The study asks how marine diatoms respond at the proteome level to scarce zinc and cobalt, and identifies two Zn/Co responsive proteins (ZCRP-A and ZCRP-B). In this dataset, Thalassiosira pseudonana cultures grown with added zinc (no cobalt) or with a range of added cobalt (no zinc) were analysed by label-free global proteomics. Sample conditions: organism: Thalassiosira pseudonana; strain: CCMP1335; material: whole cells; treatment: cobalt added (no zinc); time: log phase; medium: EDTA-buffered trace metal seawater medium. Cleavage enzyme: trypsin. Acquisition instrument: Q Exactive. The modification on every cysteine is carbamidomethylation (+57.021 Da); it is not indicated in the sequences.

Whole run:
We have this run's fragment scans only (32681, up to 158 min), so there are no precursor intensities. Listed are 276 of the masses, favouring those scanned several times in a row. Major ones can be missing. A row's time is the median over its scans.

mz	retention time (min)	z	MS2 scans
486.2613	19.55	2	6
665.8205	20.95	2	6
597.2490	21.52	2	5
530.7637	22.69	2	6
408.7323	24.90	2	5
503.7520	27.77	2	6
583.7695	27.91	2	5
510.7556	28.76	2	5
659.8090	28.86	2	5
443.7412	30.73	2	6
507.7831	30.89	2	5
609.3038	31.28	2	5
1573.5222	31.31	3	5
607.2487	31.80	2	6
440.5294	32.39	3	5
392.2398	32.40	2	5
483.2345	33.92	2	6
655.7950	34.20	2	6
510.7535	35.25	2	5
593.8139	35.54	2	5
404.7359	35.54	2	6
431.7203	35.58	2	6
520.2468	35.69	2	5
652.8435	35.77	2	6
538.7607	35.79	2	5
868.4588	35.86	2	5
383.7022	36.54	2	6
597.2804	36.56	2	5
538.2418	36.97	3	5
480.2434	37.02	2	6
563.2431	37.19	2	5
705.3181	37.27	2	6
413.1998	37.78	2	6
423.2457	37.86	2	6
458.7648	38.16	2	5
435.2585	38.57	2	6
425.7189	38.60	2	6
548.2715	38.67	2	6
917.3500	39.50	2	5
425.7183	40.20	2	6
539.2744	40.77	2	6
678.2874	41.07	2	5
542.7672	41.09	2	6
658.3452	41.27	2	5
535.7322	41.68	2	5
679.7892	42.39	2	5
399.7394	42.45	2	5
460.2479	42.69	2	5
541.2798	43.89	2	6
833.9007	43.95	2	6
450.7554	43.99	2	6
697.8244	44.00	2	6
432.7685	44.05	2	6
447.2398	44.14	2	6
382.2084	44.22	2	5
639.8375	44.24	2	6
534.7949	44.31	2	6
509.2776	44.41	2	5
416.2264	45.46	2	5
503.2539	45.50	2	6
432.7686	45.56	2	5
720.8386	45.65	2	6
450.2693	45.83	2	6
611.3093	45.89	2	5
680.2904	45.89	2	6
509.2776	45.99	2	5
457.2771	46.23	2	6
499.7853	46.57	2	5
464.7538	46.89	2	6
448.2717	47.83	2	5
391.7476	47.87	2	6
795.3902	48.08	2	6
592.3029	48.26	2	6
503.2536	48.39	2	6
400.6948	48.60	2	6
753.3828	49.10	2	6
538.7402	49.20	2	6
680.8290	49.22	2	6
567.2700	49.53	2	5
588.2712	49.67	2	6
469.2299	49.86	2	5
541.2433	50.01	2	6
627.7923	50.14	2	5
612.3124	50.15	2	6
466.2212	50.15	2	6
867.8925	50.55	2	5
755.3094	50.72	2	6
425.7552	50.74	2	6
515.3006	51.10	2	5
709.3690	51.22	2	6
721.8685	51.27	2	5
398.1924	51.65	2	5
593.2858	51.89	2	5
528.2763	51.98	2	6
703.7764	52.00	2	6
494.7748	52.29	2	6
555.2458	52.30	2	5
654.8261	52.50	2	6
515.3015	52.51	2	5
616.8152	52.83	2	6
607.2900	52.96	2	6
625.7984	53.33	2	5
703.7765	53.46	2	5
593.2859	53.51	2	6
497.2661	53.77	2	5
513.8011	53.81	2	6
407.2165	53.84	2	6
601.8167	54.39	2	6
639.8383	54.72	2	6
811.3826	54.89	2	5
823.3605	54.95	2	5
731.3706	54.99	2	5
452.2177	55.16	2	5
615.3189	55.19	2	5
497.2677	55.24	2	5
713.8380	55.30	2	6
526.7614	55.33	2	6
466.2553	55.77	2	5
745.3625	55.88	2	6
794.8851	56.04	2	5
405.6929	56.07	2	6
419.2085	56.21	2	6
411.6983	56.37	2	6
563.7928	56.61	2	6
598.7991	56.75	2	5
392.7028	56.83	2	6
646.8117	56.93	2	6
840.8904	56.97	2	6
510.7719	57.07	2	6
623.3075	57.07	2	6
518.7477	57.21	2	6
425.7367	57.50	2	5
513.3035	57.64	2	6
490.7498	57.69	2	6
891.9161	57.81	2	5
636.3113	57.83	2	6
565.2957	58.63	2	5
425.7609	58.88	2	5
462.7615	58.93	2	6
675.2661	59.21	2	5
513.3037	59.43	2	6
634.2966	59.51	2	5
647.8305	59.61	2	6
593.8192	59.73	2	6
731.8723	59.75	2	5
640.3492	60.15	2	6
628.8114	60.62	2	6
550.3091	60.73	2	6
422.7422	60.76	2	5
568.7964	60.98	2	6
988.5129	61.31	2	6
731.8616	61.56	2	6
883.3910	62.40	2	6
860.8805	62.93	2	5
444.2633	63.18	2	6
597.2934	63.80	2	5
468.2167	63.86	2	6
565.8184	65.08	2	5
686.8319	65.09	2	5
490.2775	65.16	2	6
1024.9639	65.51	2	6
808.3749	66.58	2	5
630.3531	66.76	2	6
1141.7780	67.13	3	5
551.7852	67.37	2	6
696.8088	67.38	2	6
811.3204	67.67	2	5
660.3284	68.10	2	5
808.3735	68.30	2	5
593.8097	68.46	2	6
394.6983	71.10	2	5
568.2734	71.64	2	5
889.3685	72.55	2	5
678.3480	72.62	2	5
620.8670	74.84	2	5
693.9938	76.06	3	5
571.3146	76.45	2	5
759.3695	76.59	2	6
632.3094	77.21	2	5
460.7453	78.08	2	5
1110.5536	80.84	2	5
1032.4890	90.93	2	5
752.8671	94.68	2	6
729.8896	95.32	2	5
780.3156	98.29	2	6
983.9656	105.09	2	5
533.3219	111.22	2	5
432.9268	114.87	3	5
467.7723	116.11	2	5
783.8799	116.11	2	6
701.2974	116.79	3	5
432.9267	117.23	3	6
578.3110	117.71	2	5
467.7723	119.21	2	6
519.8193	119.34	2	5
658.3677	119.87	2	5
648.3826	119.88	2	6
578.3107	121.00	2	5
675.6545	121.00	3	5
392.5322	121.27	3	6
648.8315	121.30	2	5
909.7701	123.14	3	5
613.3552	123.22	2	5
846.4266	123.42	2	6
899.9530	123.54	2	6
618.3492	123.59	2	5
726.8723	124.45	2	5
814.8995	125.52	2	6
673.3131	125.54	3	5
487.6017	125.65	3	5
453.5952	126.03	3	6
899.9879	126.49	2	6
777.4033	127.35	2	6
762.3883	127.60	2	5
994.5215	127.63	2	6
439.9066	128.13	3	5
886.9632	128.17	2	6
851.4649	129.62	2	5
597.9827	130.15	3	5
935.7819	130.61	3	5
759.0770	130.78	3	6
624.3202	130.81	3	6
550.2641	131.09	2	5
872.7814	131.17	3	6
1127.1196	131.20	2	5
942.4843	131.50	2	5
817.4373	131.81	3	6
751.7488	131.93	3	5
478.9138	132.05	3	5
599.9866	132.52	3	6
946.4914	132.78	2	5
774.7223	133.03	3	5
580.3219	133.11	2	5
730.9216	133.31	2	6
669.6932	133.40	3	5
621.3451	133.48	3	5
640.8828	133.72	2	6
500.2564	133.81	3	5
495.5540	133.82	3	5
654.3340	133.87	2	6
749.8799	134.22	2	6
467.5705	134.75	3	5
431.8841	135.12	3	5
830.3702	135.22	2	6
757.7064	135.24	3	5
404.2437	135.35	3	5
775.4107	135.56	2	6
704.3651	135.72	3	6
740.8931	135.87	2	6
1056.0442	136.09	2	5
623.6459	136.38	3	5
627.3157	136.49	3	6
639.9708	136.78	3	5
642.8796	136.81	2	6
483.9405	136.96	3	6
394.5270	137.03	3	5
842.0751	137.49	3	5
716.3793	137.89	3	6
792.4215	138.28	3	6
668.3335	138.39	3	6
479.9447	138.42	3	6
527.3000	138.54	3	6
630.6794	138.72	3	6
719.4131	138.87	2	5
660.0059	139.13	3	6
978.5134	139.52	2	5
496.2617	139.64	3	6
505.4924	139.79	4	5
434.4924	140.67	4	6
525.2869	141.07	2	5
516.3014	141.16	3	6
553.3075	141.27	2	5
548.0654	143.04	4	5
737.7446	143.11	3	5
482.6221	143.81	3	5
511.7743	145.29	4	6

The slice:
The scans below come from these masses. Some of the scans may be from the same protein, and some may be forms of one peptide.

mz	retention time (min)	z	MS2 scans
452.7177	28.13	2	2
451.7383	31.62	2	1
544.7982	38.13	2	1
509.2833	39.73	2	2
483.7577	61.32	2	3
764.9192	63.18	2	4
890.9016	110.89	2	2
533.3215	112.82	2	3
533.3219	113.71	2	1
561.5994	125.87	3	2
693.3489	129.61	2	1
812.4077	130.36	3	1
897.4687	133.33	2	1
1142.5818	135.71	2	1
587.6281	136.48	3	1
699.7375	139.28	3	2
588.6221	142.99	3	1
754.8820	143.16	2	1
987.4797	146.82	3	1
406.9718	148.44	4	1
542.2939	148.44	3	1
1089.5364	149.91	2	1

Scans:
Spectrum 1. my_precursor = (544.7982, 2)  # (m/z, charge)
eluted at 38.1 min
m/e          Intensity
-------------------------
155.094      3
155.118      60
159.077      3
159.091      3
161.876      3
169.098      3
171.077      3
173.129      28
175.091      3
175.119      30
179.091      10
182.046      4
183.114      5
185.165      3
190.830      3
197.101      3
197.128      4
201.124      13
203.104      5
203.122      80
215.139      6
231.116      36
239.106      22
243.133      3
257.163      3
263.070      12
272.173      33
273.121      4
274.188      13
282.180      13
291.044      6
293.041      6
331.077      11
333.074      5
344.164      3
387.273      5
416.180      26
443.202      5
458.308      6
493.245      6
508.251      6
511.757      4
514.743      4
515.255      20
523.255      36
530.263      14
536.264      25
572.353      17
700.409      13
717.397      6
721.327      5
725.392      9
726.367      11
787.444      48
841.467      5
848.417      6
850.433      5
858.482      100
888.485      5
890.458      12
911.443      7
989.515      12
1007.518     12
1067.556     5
Best match: VMASQNAIVR - 99%
Ion assignments: y1 = 175.119; y2 = 274.188; y3 = 387.273; y4 = 458.308; y5 = 572.353; y6 = 700.409; y7 = 787.444; y8 = 858.482; y9 = 989.515; b2 = 231.116; y2-NH3 = 257.163; a2 = 203.122; internal AS = 159.077

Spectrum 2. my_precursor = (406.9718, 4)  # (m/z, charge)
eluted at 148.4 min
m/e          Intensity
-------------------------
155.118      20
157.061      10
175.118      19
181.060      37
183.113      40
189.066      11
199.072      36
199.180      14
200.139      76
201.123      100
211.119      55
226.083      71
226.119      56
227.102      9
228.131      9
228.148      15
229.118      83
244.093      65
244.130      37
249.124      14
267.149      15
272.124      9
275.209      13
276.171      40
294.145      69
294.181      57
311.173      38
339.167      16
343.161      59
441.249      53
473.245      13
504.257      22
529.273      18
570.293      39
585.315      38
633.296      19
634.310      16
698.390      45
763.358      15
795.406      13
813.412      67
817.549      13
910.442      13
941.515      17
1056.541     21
Best match: VENILDKDKEFFK - 99%
Ion assignments: y2 = 294.181; y3 = 441.249; y4 = 570.293; y5 = 698.390; y6 = 813.412; y7 = 941.515; y8 = 1056.541; y9++ = 585.315; b2 = 229.118; b3 = 343.161; y2-H2O = 276.171; y6-H2O = 795.406; b8-NH3 = 910.442; a2 = 201.123

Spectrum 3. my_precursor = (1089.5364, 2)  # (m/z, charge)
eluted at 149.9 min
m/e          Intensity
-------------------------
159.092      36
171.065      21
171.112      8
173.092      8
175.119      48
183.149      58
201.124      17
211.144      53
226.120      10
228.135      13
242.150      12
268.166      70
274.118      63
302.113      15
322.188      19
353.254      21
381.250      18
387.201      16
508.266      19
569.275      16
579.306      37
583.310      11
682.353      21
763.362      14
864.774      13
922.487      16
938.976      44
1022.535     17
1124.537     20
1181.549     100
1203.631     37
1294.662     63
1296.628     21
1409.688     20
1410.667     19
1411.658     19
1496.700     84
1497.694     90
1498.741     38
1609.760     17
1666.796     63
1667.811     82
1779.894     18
Best match: WDPLGLSDLGSDETIAWFR - 90%
Ion assignments: y1 = 175.119; y2 = 322.188; y3 = 508.266; y4 = 579.306; y7 = 922.487; y9 = 1124.537; y10 = 1181.549; y11 = 1294.662; y12 = 1409.688; y13 = 1496.700; y14 = 1609.760; y15 = 1666.796; y16 = 1779.894; y17++ = 938.976; b2 = 302.113; b5 = 569.275; b6 = 682.353; a2 = 274.118; internal LG = 171.112; internal PL-CO = 183.149; internal LS = 201.124; internal PL = 211.144; internal PLG = 268.166; internal PLGL = 381.250; internal PLGLSD = 583.310; imm. W = 159.092; y13 13C = 1497.694; y15 13C = 1667.811

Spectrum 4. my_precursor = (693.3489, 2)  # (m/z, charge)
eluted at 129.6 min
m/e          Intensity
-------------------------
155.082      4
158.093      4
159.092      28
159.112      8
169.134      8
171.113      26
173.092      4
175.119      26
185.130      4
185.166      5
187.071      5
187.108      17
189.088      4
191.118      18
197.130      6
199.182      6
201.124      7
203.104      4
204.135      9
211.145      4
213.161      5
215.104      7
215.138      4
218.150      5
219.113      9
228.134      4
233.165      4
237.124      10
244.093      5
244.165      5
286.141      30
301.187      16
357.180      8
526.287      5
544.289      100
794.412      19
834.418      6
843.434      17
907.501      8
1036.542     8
Best match: GLDAWEAVPGWGK - 98%
Ion assignments: y2 = 204.135; y5 = 544.289; y8 = 843.434; b2 = 171.113; b3 = 286.141; b4 = 357.180; y2-NH3 = 187.108; internal PG = 155.082; internal VP-CO = 169.134; internal DA = 187.071; internal VP = 197.130; imm. W = 159.092

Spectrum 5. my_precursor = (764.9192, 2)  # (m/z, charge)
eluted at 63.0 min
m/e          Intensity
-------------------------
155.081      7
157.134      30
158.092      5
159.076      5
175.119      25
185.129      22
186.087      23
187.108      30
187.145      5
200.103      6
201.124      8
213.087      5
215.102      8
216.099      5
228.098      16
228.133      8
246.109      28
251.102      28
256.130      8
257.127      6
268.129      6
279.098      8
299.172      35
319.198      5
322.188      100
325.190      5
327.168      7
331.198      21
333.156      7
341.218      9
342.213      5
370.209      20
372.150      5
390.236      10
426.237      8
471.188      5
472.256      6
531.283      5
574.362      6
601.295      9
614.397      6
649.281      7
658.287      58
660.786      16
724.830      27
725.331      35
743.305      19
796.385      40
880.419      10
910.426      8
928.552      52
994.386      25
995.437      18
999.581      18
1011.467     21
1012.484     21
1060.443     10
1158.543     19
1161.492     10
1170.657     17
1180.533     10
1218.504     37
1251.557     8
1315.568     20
Best match: SGTLGNAPASVAIATAK - 90%
Ion assignments: y3 = 319.198; y4 = 390.236; y6 = 574.362; y10 = 928.552; y11 = 999.581; y13 = 1170.657; b3 = 246.109; b7 = 601.295; y2-NH3 = 201.124; b3-H2O = 228.098

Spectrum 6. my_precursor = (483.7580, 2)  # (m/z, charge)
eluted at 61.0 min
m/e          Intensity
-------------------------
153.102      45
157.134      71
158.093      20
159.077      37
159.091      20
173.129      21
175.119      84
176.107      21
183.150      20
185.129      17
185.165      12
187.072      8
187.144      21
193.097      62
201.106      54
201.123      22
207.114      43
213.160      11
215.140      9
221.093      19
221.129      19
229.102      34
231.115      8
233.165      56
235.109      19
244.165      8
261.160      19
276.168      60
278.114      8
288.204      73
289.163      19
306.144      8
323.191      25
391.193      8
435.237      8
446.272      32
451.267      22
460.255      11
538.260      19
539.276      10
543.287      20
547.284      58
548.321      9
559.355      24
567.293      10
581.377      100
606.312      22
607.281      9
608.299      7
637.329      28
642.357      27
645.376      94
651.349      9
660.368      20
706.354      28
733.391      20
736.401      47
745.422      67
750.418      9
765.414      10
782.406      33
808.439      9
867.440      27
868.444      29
Best match: TGYPLM[+15.9949]IR - 99%
Ion assignments: y1 = 175.119; y2 = 288.204; y3 = 435.237; y4 = 548.321; y5 = 645.376; y5++ = 323.191; y6 = 808.439; b2 = 159.077; y1-NH3 = 158.093; y5-CH4SO = 581.377

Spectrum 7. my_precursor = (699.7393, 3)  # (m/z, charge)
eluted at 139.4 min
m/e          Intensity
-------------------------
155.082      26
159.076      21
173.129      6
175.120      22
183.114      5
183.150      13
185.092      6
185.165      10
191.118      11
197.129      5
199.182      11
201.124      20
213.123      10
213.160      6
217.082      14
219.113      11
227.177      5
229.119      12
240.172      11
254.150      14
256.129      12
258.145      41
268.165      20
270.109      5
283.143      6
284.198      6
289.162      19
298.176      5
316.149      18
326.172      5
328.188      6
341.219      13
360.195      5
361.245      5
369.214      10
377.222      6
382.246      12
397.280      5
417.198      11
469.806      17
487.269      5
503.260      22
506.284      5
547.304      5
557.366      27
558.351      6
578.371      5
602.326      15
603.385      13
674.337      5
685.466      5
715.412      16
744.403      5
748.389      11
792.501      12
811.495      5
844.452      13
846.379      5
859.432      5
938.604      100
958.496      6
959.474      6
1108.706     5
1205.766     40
Best match: TGVFASEVTPGIPGVKPVTIK - 90%
Ion assignments: y3 = 361.245; y5 = 557.366; y6 = 685.466; y9 = 938.604; y9++ = 469.806; y11 = 1108.706; y12 = 1205.766; y12++ = 603.385; b2 = 159.076; b3 = 258.145; internal PGV = 254.150; internal TPG = 256.129; internal PGI = 268.165; internal VTP = 298.176; internal SEV = 316.149; internal TPGI = 369.214; internal PGVK = 382.246; internal SEVT = 417.198; internal PGVKPV = 578.371

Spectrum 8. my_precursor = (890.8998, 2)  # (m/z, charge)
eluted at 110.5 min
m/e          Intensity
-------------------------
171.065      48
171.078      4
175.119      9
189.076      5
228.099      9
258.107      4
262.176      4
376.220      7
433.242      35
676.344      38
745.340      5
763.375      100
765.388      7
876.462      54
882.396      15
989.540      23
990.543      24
Best match: unknown

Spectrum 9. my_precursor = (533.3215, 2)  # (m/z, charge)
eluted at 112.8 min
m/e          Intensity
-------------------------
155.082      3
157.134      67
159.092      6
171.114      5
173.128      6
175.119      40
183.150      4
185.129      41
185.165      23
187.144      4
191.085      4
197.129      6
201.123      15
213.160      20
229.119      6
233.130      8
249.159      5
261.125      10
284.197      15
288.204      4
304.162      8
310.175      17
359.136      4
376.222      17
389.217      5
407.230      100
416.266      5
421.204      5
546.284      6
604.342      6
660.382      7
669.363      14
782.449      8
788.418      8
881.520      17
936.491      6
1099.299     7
Best match: AIVIYVPYK - 80%; other - 20%
Ion assignments: y2 = 310.175; y3 = 407.230; y5 = 669.363; y6 = 782.449; y7 = 881.520; b2 = 185.129; b3 = 284.197; y3-H2O = 389.217; a2 = 157.134; internal IV-CO = 185.165; internal VP = 197.129; internal IV = 213.160; internal PY-CO = 233.130; internal PY = 261.125; internal VIY = 376.222

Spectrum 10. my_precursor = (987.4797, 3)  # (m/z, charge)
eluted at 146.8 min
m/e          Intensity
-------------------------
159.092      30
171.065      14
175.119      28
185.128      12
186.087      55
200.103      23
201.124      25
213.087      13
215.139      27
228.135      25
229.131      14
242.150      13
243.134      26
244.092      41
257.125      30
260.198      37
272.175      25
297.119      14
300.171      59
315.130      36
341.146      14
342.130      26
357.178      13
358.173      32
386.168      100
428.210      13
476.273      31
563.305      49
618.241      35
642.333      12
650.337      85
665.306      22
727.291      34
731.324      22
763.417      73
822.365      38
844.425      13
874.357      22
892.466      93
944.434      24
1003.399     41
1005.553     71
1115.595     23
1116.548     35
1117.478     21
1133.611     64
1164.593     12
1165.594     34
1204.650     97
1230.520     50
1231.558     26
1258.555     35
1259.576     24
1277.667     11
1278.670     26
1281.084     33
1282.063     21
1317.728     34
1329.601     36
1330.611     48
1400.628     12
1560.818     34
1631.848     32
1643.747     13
Best match: AGGAEPDEFEINVANELAQLELSSSELK - 99%
Ion assignments: y2 = 260.198; y4 = 476.273; y5 = 563.305; y6 = 650.337; y7 = 763.417; y8 = 892.466; y9 = 1005.553; y10 = 1133.611; y11 = 1204.650; y12 = 1317.728; y14 = 1560.818; y15 = 1631.848; b3 = 186.087; b4 = 257.125; b5 = 386.168; b8 = 727.291; b9 = 874.357; b10 = 1003.399; b12 = 1230.520; b13 = 1329.601; b14 = 1400.628; y10-H2O = 1115.595; a4 = 229.131; a5 = 358.173; internal LA = 185.128; internal AQ = 200.103; internal LS = 201.124; internal PD = 213.087; internal EI-CO = 215.139; internal IN = 228.135; internal QL = 242.150; internal EI = 243.134; internal NE = 244.092; internal ANE-H2O = 297.119; internal ANE = 315.130; internal EPD = 342.130; internal EIN = 357.178; internal PDEFE = 618.241; internal PDEFEI = 731.324; b13 13C = 1330.611

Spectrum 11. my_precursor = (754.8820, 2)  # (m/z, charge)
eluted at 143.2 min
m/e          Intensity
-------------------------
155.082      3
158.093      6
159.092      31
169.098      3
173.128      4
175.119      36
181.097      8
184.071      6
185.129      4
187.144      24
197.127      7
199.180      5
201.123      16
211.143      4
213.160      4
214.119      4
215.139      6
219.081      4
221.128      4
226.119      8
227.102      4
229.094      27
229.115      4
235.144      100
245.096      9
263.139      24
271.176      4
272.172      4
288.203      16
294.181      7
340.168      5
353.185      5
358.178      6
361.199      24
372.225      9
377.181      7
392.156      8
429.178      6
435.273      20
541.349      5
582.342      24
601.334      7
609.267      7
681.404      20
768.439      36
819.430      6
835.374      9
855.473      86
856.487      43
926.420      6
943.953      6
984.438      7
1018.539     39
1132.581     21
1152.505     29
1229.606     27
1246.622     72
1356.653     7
Best match: YVNNYSSVFFLR - 99%
Ion assignments: y1 = 175.119; y2 = 288.203; y3 = 435.273; y4 = 582.342; y5 = 681.404; y6 = 768.439; y7 = 855.473; y8 = 1018.539; y9 = 1132.581; y10 = 1246.622; b2 = 263.139; b3 = 377.181; y1-NH3 = 158.093; y2-NH3 = 271.176; y10-NH3 = 1229.606; a2 = 235.144; internal VN = 214.119; internal NN = 229.094; internal NNY = 392.156

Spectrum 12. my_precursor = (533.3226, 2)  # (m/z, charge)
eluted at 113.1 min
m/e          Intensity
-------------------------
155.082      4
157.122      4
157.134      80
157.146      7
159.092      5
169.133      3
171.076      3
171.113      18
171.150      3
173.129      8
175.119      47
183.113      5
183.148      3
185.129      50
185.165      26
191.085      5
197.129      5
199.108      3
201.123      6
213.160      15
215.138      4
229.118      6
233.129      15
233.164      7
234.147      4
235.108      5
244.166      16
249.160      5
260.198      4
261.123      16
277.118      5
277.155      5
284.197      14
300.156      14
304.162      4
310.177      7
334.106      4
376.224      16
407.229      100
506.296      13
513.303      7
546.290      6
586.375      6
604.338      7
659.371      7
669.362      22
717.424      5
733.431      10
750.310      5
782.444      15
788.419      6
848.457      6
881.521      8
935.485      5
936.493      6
Best match: AIVIYVPYK - 99%
Ion assignments: y2 = 310.177; y3 = 407.229; y4 = 506.296; y5 = 669.362; y6 = 782.444; y7 = 881.521; b2 = 185.129; b3 = 284.197; a2 = 157.134; internal VP-CO = 169.133; internal IV-CO = 185.165; internal VP = 197.129; internal IV = 213.160; internal PY-CO = 233.129; internal IY-CO = 249.160; internal PY = 261.123; internal IY = 277.155; internal VIY = 376.224

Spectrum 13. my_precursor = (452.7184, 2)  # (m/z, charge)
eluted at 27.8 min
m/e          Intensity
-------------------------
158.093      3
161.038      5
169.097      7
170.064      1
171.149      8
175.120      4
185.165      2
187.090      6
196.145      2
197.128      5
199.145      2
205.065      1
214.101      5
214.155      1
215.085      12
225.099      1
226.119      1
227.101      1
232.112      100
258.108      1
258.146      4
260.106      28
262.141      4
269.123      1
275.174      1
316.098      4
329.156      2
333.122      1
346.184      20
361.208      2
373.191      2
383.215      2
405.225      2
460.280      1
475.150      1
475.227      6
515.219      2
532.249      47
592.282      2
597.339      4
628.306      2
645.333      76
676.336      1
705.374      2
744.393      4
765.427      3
Best match: CVLGEGGGR - 99%
Ion assignments: y1 = 175.120; y4 = 346.184; y5 = 475.227; y6 = 532.249; y7 = 645.333; b2 = 260.106; b3 = 373.191; y1-NH3 = 158.093; y4-NH3 = 329.156; y6-NH3 = 515.219; y7-NH3 = 628.306; a2 = 232.112

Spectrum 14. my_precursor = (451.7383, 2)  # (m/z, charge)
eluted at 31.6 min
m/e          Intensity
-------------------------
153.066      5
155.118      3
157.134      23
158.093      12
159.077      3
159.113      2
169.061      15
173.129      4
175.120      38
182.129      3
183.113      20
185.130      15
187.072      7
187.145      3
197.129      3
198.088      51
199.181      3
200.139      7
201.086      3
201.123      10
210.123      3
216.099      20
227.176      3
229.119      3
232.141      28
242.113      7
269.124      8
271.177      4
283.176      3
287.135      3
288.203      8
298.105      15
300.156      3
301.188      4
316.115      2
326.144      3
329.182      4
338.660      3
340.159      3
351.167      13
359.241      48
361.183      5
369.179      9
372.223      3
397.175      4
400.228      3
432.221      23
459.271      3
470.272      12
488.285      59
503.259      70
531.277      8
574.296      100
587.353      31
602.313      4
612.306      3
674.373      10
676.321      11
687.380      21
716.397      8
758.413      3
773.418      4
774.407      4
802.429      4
Best match: GSALAAAEGR - 99%
Ion assignments: y1 = 175.120; y2 = 232.141; y3 = 361.183; y4 = 432.221; y5 = 503.259; y6 = 574.296; y7 = 687.380; y8 = 758.413; b3 = 216.099; b4 = 329.182; y1-NH3 = 158.093; b3-H2O = 198.088; a4 = 301.188; internal AL-CO = 157.134; internal SA = 159.077; internal EG-H2O = 169.061; internal AL = 185.130; internal EG = 187.072; internal AE = 201.086

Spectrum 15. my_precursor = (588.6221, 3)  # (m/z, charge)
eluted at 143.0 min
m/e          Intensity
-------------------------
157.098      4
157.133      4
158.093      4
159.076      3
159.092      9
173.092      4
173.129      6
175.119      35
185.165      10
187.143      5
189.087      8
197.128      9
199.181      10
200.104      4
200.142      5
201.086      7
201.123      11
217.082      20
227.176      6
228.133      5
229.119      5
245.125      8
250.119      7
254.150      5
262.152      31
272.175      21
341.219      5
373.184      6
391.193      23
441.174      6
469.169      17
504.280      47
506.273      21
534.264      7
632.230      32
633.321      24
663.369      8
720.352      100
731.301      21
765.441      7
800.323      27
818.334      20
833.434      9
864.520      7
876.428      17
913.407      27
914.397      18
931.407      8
Best match: DDTHYVSLISELESR - 99%
Ion assignments: y1 = 175.119; y2 = 262.152; y3 = 391.193; y4 = 504.280; y5 = 633.321; y6 = 720.352; y7 = 833.434; b4 = 469.169; b5 = 632.230; b6 = 731.301; b7 = 818.334; y1-NH3 = 158.093; y2-NH3 = 245.125; y3-H2O = 373.184; b7-H2O = 800.323; b8-H2O = 913.407; a4 = 441.174; internal SL-CO = 173.129; internal DT-CO = 189.087; internal LI-CO = 199.181; internal SL = 201.123; internal DT = 217.082; internal LI = 227.176

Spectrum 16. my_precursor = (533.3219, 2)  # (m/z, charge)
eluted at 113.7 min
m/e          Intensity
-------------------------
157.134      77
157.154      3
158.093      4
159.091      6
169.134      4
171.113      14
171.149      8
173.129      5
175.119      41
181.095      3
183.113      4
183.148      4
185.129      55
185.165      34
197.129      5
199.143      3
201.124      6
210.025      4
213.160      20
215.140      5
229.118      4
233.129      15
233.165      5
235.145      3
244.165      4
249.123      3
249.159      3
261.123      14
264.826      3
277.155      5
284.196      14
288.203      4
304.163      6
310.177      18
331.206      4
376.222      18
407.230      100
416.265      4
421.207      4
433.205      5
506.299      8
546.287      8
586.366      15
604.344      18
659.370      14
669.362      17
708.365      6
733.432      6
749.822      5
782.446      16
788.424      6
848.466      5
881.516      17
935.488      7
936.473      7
The same precursor as scan 12. Shared peaks include that scan's b2, b3, y2, y3, y4, y5, y6 and y7.
Best match: AIVIYVPYK - 99%
Ion assignments: y2 = 310.177; y3 = 407.230; y4 = 506.299; y5 = 669.362; y6 = 782.446; y7 = 881.516; b2 = 185.129; b3 = 284.196; a2 = 157.134; internal VP-CO = 169.134; internal IV-CO = 185.165; internal VP = 197.129; internal IV = 213.160; internal PY-CO = 233.129; internal IY-CO = 249.159; internal PY = 261.123; internal IY = 277.155; internal VIY = 376.222

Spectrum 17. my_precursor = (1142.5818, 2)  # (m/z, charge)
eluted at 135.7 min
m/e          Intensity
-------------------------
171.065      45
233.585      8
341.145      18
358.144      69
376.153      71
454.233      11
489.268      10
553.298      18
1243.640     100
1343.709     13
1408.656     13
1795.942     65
Best match: EVM[+15.9949]IPAGDIVPGDVCLLGLGDK - 60%; other - 40%
Ion assignments: y5 = 489.268; y12 = 1243.640; y18 = 1795.942; b3 = 376.153; b3-H2O = 358.144; internal PAGD = 341.145; internal PAGDI = 454.233; internal PAGDIV = 553.298

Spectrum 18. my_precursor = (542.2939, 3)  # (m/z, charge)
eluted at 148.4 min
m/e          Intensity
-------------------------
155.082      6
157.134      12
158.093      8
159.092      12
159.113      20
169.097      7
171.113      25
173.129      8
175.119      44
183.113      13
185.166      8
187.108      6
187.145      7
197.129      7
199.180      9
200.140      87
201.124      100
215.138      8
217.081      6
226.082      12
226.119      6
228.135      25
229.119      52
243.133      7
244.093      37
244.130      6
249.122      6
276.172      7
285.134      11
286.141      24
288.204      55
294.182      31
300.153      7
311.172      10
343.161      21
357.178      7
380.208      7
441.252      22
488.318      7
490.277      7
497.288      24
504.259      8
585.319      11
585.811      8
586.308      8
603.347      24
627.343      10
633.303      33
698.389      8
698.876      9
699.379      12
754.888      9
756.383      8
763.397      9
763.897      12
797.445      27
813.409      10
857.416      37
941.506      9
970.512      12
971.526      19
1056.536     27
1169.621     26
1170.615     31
Same neutral mass as scan 2, at another charge and at about the same time. Recurring here: scan 2's b3, y2, y3, y5, y6, y7, y8 and y9++.
Best match: VENILDKDKEFFK - 99%
Ion assignments: y2 = 294.182; y3 = 441.252; y5 = 698.389; y6 = 813.409; y7 = 941.506; y8 = 1056.536; y9 = 1169.621; y9++ = 585.319; y11++ = 698.876; y12++ = 763.397; b2 = 229.119; b3 = 343.161; y2-H2O = 276.172; y12-NH3++ = 754.888; a2 = 201.124; internal ENI = 357.178; y11++ 13C = 699.379; y12++ 13C = 763.897; y9 13C = 1170.615

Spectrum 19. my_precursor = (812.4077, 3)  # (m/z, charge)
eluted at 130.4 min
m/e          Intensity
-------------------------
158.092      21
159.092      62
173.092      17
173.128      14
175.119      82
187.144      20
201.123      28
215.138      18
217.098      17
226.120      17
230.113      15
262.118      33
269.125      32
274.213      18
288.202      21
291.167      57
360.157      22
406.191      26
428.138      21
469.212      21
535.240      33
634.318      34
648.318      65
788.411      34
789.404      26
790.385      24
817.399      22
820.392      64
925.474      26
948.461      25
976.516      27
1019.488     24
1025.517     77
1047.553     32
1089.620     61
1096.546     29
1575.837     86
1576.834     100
Best match: GTQSGDDAKPPTALATLYLEDGSK - 90%
Ion assignments: y3 = 291.167; y4 = 406.191; y5 = 535.240; y6 = 648.318; y9 = 1025.517; y10 = 1096.546; y15 = 1575.837; y15++ = 788.411; b3-H2O = 269.125; y15 13C = 1576.834

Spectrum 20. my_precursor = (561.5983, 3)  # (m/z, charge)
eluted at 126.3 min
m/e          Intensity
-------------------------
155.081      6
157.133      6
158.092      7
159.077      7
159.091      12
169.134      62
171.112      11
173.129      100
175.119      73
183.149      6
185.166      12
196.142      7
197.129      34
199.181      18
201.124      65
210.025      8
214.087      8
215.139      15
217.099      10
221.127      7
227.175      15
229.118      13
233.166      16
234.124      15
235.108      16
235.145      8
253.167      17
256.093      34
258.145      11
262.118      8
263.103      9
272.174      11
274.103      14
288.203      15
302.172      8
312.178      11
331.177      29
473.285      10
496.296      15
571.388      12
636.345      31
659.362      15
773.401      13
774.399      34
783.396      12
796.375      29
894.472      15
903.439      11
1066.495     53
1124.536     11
Best match: ASDFPVYEDYAIHR - 99%
Ion assignments: y1 = 175.119; y2 = 312.178; y4 = 496.296; y5 = 659.362; y6 = 774.399; y7 = 903.439; y8 = 1066.495; b2 = 159.077; b3 = 274.103; y1-NH3 = 158.092; b3-H2O = 256.093

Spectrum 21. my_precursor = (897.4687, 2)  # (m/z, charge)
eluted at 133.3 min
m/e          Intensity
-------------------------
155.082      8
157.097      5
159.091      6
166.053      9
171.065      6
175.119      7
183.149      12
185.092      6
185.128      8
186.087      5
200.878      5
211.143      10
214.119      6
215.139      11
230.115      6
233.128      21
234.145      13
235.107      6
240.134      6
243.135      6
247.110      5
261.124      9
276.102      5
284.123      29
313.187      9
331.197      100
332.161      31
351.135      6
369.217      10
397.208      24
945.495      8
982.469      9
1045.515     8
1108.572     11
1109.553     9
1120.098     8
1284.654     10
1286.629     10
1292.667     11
Best match: LPGELSYGLDFASIPSK - 90%
Ion assignments: y2 = 234.145; y3 = 331.197; y12 = 1284.654; b2 = 211.143; b4 = 397.208; b10 = 1045.515; y3-H2O = 313.187; a2 = 183.149; internal PGE = 284.123

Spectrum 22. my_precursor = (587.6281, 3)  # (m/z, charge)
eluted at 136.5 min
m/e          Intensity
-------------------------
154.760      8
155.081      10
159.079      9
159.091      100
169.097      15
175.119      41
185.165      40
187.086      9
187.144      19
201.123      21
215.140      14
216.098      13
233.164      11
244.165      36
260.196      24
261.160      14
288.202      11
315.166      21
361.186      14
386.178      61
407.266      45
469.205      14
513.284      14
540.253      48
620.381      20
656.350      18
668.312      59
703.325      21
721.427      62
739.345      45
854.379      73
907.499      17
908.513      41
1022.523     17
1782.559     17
Best match: DNRPGQADWTNVFIK - 99%
Ion assignments: y2 = 260.196; y3 = 407.266; y5 = 620.381; y6 = 721.427; y7 = 907.499; y8 = 1022.523; b3 = 386.178; b5 = 540.253; b6 = 668.312; b7 = 739.345; b8 = 854.379; internal PG = 155.081; internal TN = 216.098; internal FI-CO = 233.164; internal FI = 261.160; internal TNV = 315.166; internal NVF = 361.186; internal PGQAD = 469.205; imm. W = 159.091

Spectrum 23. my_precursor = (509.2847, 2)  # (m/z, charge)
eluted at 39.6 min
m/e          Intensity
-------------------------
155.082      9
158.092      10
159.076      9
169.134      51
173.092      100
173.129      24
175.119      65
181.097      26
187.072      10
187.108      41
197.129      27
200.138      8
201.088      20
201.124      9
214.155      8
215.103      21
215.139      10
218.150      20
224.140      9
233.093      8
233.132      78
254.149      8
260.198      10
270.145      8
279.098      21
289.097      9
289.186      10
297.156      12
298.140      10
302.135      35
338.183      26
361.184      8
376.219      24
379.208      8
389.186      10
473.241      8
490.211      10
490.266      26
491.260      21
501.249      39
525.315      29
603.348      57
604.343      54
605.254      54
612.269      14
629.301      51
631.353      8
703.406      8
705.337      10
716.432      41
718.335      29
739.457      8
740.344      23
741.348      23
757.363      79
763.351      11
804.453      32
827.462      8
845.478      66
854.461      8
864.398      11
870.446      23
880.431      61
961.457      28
Best match: TAELLNSAAK - 99%
Ion assignments: y2 = 218.150; y3 = 289.186; y4 = 376.219; y5 = 490.266; y6 = 603.348; y7 = 716.432; y8 = 845.478; b2 = 173.092; b3 = 302.135; y2-H2O = 200.138; y2-NH3 = 201.124; y5-NH3 = 473.241; y8-H2O = 827.462; b2-H2O = 155.082

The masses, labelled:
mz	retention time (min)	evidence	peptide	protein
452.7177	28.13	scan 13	CVLGEGGGR	P-type sodium-transporting ATPase4 (B8C1L0)
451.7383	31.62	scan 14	GSALAAAEGR	Elongation factor Tu, chloroplastic (B8CA96)
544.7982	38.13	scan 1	VMASQNAIVR	P-type sodium-transporting ATPase4 (B8C1L0)
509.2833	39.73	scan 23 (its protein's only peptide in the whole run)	TAELLNSAAK	Dehydrogenase E1 component domain-containing protein (B8C5Q0) (rests on one peptide)
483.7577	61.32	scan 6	TGYPLM[+15.9949]IR	Carbamoyl phosphate synthase arginine-specific large chain (B8BZG0)
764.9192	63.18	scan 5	SGTLGNAPASVAIATAK	Formate/nitrite transporter family member (B8BXN4)
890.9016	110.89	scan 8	no label	-
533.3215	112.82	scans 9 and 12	AIVIYVPYK	RS7
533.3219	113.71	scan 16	AIVIYVPYK	RS7
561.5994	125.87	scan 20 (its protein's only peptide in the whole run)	ASDFPVYEDYAIHR	Uncharacterized protein (B8C429) (rests on one peptide)
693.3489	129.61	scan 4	GLDAWEAVPGWGK	Uncharacterized protein (B8C5N8)
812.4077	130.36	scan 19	GTQSGDDAKPPTALATLYLEDGSK	Carbamoyl phosphate synthase arginine-specific large chain (B8BZG0)
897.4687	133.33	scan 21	LPGELSYGLDFASIPSK	Uncharacterized protein (B8C5N8)
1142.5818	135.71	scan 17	EVM[+15.9949]IPAGDIVPGDVCLLGLGDK (uncertain)	P-type sodium-transporting ATPase4 (B8C1L0), if the peptide is right
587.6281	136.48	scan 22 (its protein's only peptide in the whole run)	DNRPGQADWTNVFIK	pabA (rests on one peptide)
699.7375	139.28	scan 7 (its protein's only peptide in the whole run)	TGVFASEVTPGIPGVKPVTIK	Dihydrolipoyl dehydrogenase (A0A7S3Q3G7) (rests on one peptide)
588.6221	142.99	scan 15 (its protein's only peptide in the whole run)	DDTHYVSLISELESR	ChlH1 (rests on one peptide)
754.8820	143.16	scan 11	YVNNYSSVFFLR	Homoserine dehydrogenase (B8C240)
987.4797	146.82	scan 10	AGGAEPDEFEINVANELAQLELSSSELK	RS7
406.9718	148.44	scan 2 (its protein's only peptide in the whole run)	VENILDKDKEFFK	PsbP C-terminal domain-containing protein (B8BVA7) (rests on one peptide)
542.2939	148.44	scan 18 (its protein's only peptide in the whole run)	VENILDKDKEFFK	PsbP C-terminal domain-containing protein (B8BVA7) (rests on one peptide)
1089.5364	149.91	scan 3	WDPLGLSDLGSDETIAWFR	Uncharacterized protein (B8C5N8)

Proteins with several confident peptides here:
- Scans 1 and 13: 2 peptides of P-type sodium-transporting ATPase4 (THAPSDRAFT_34487, B8C1L0, Thalassiosira pseudonana). These scans cover residues 323-332 and 414-422 of its 941 residues. Scan 17 may belong here too.
- Scans 3, 4 and 21: 3 peptides of Uncharacterized protein (THAPSDRAFT_6139, B8C5N8, Thalassiosira pseudonana). These scans cover residues 51-69 and 95-124 of its 215 residues.
- Scans 6 and 19: 2 peptides of Carbamoyl phosphate synthase arginine-specific large chain (THAPSDRAFT_40323, B8BZG0, Thalassiosira pseudonana). These scans cover residues 2-25 and 558-565 of its 1485 residues.
- Scans 10, 12 and 16: 2 peptides of 40S ribosomal protein S7 (RS7, B8BUN1, Thalassiosira pseudonana). These scans cover residues 8-35 and 57-65 of its 188 residues. Scan 9 may belong here too.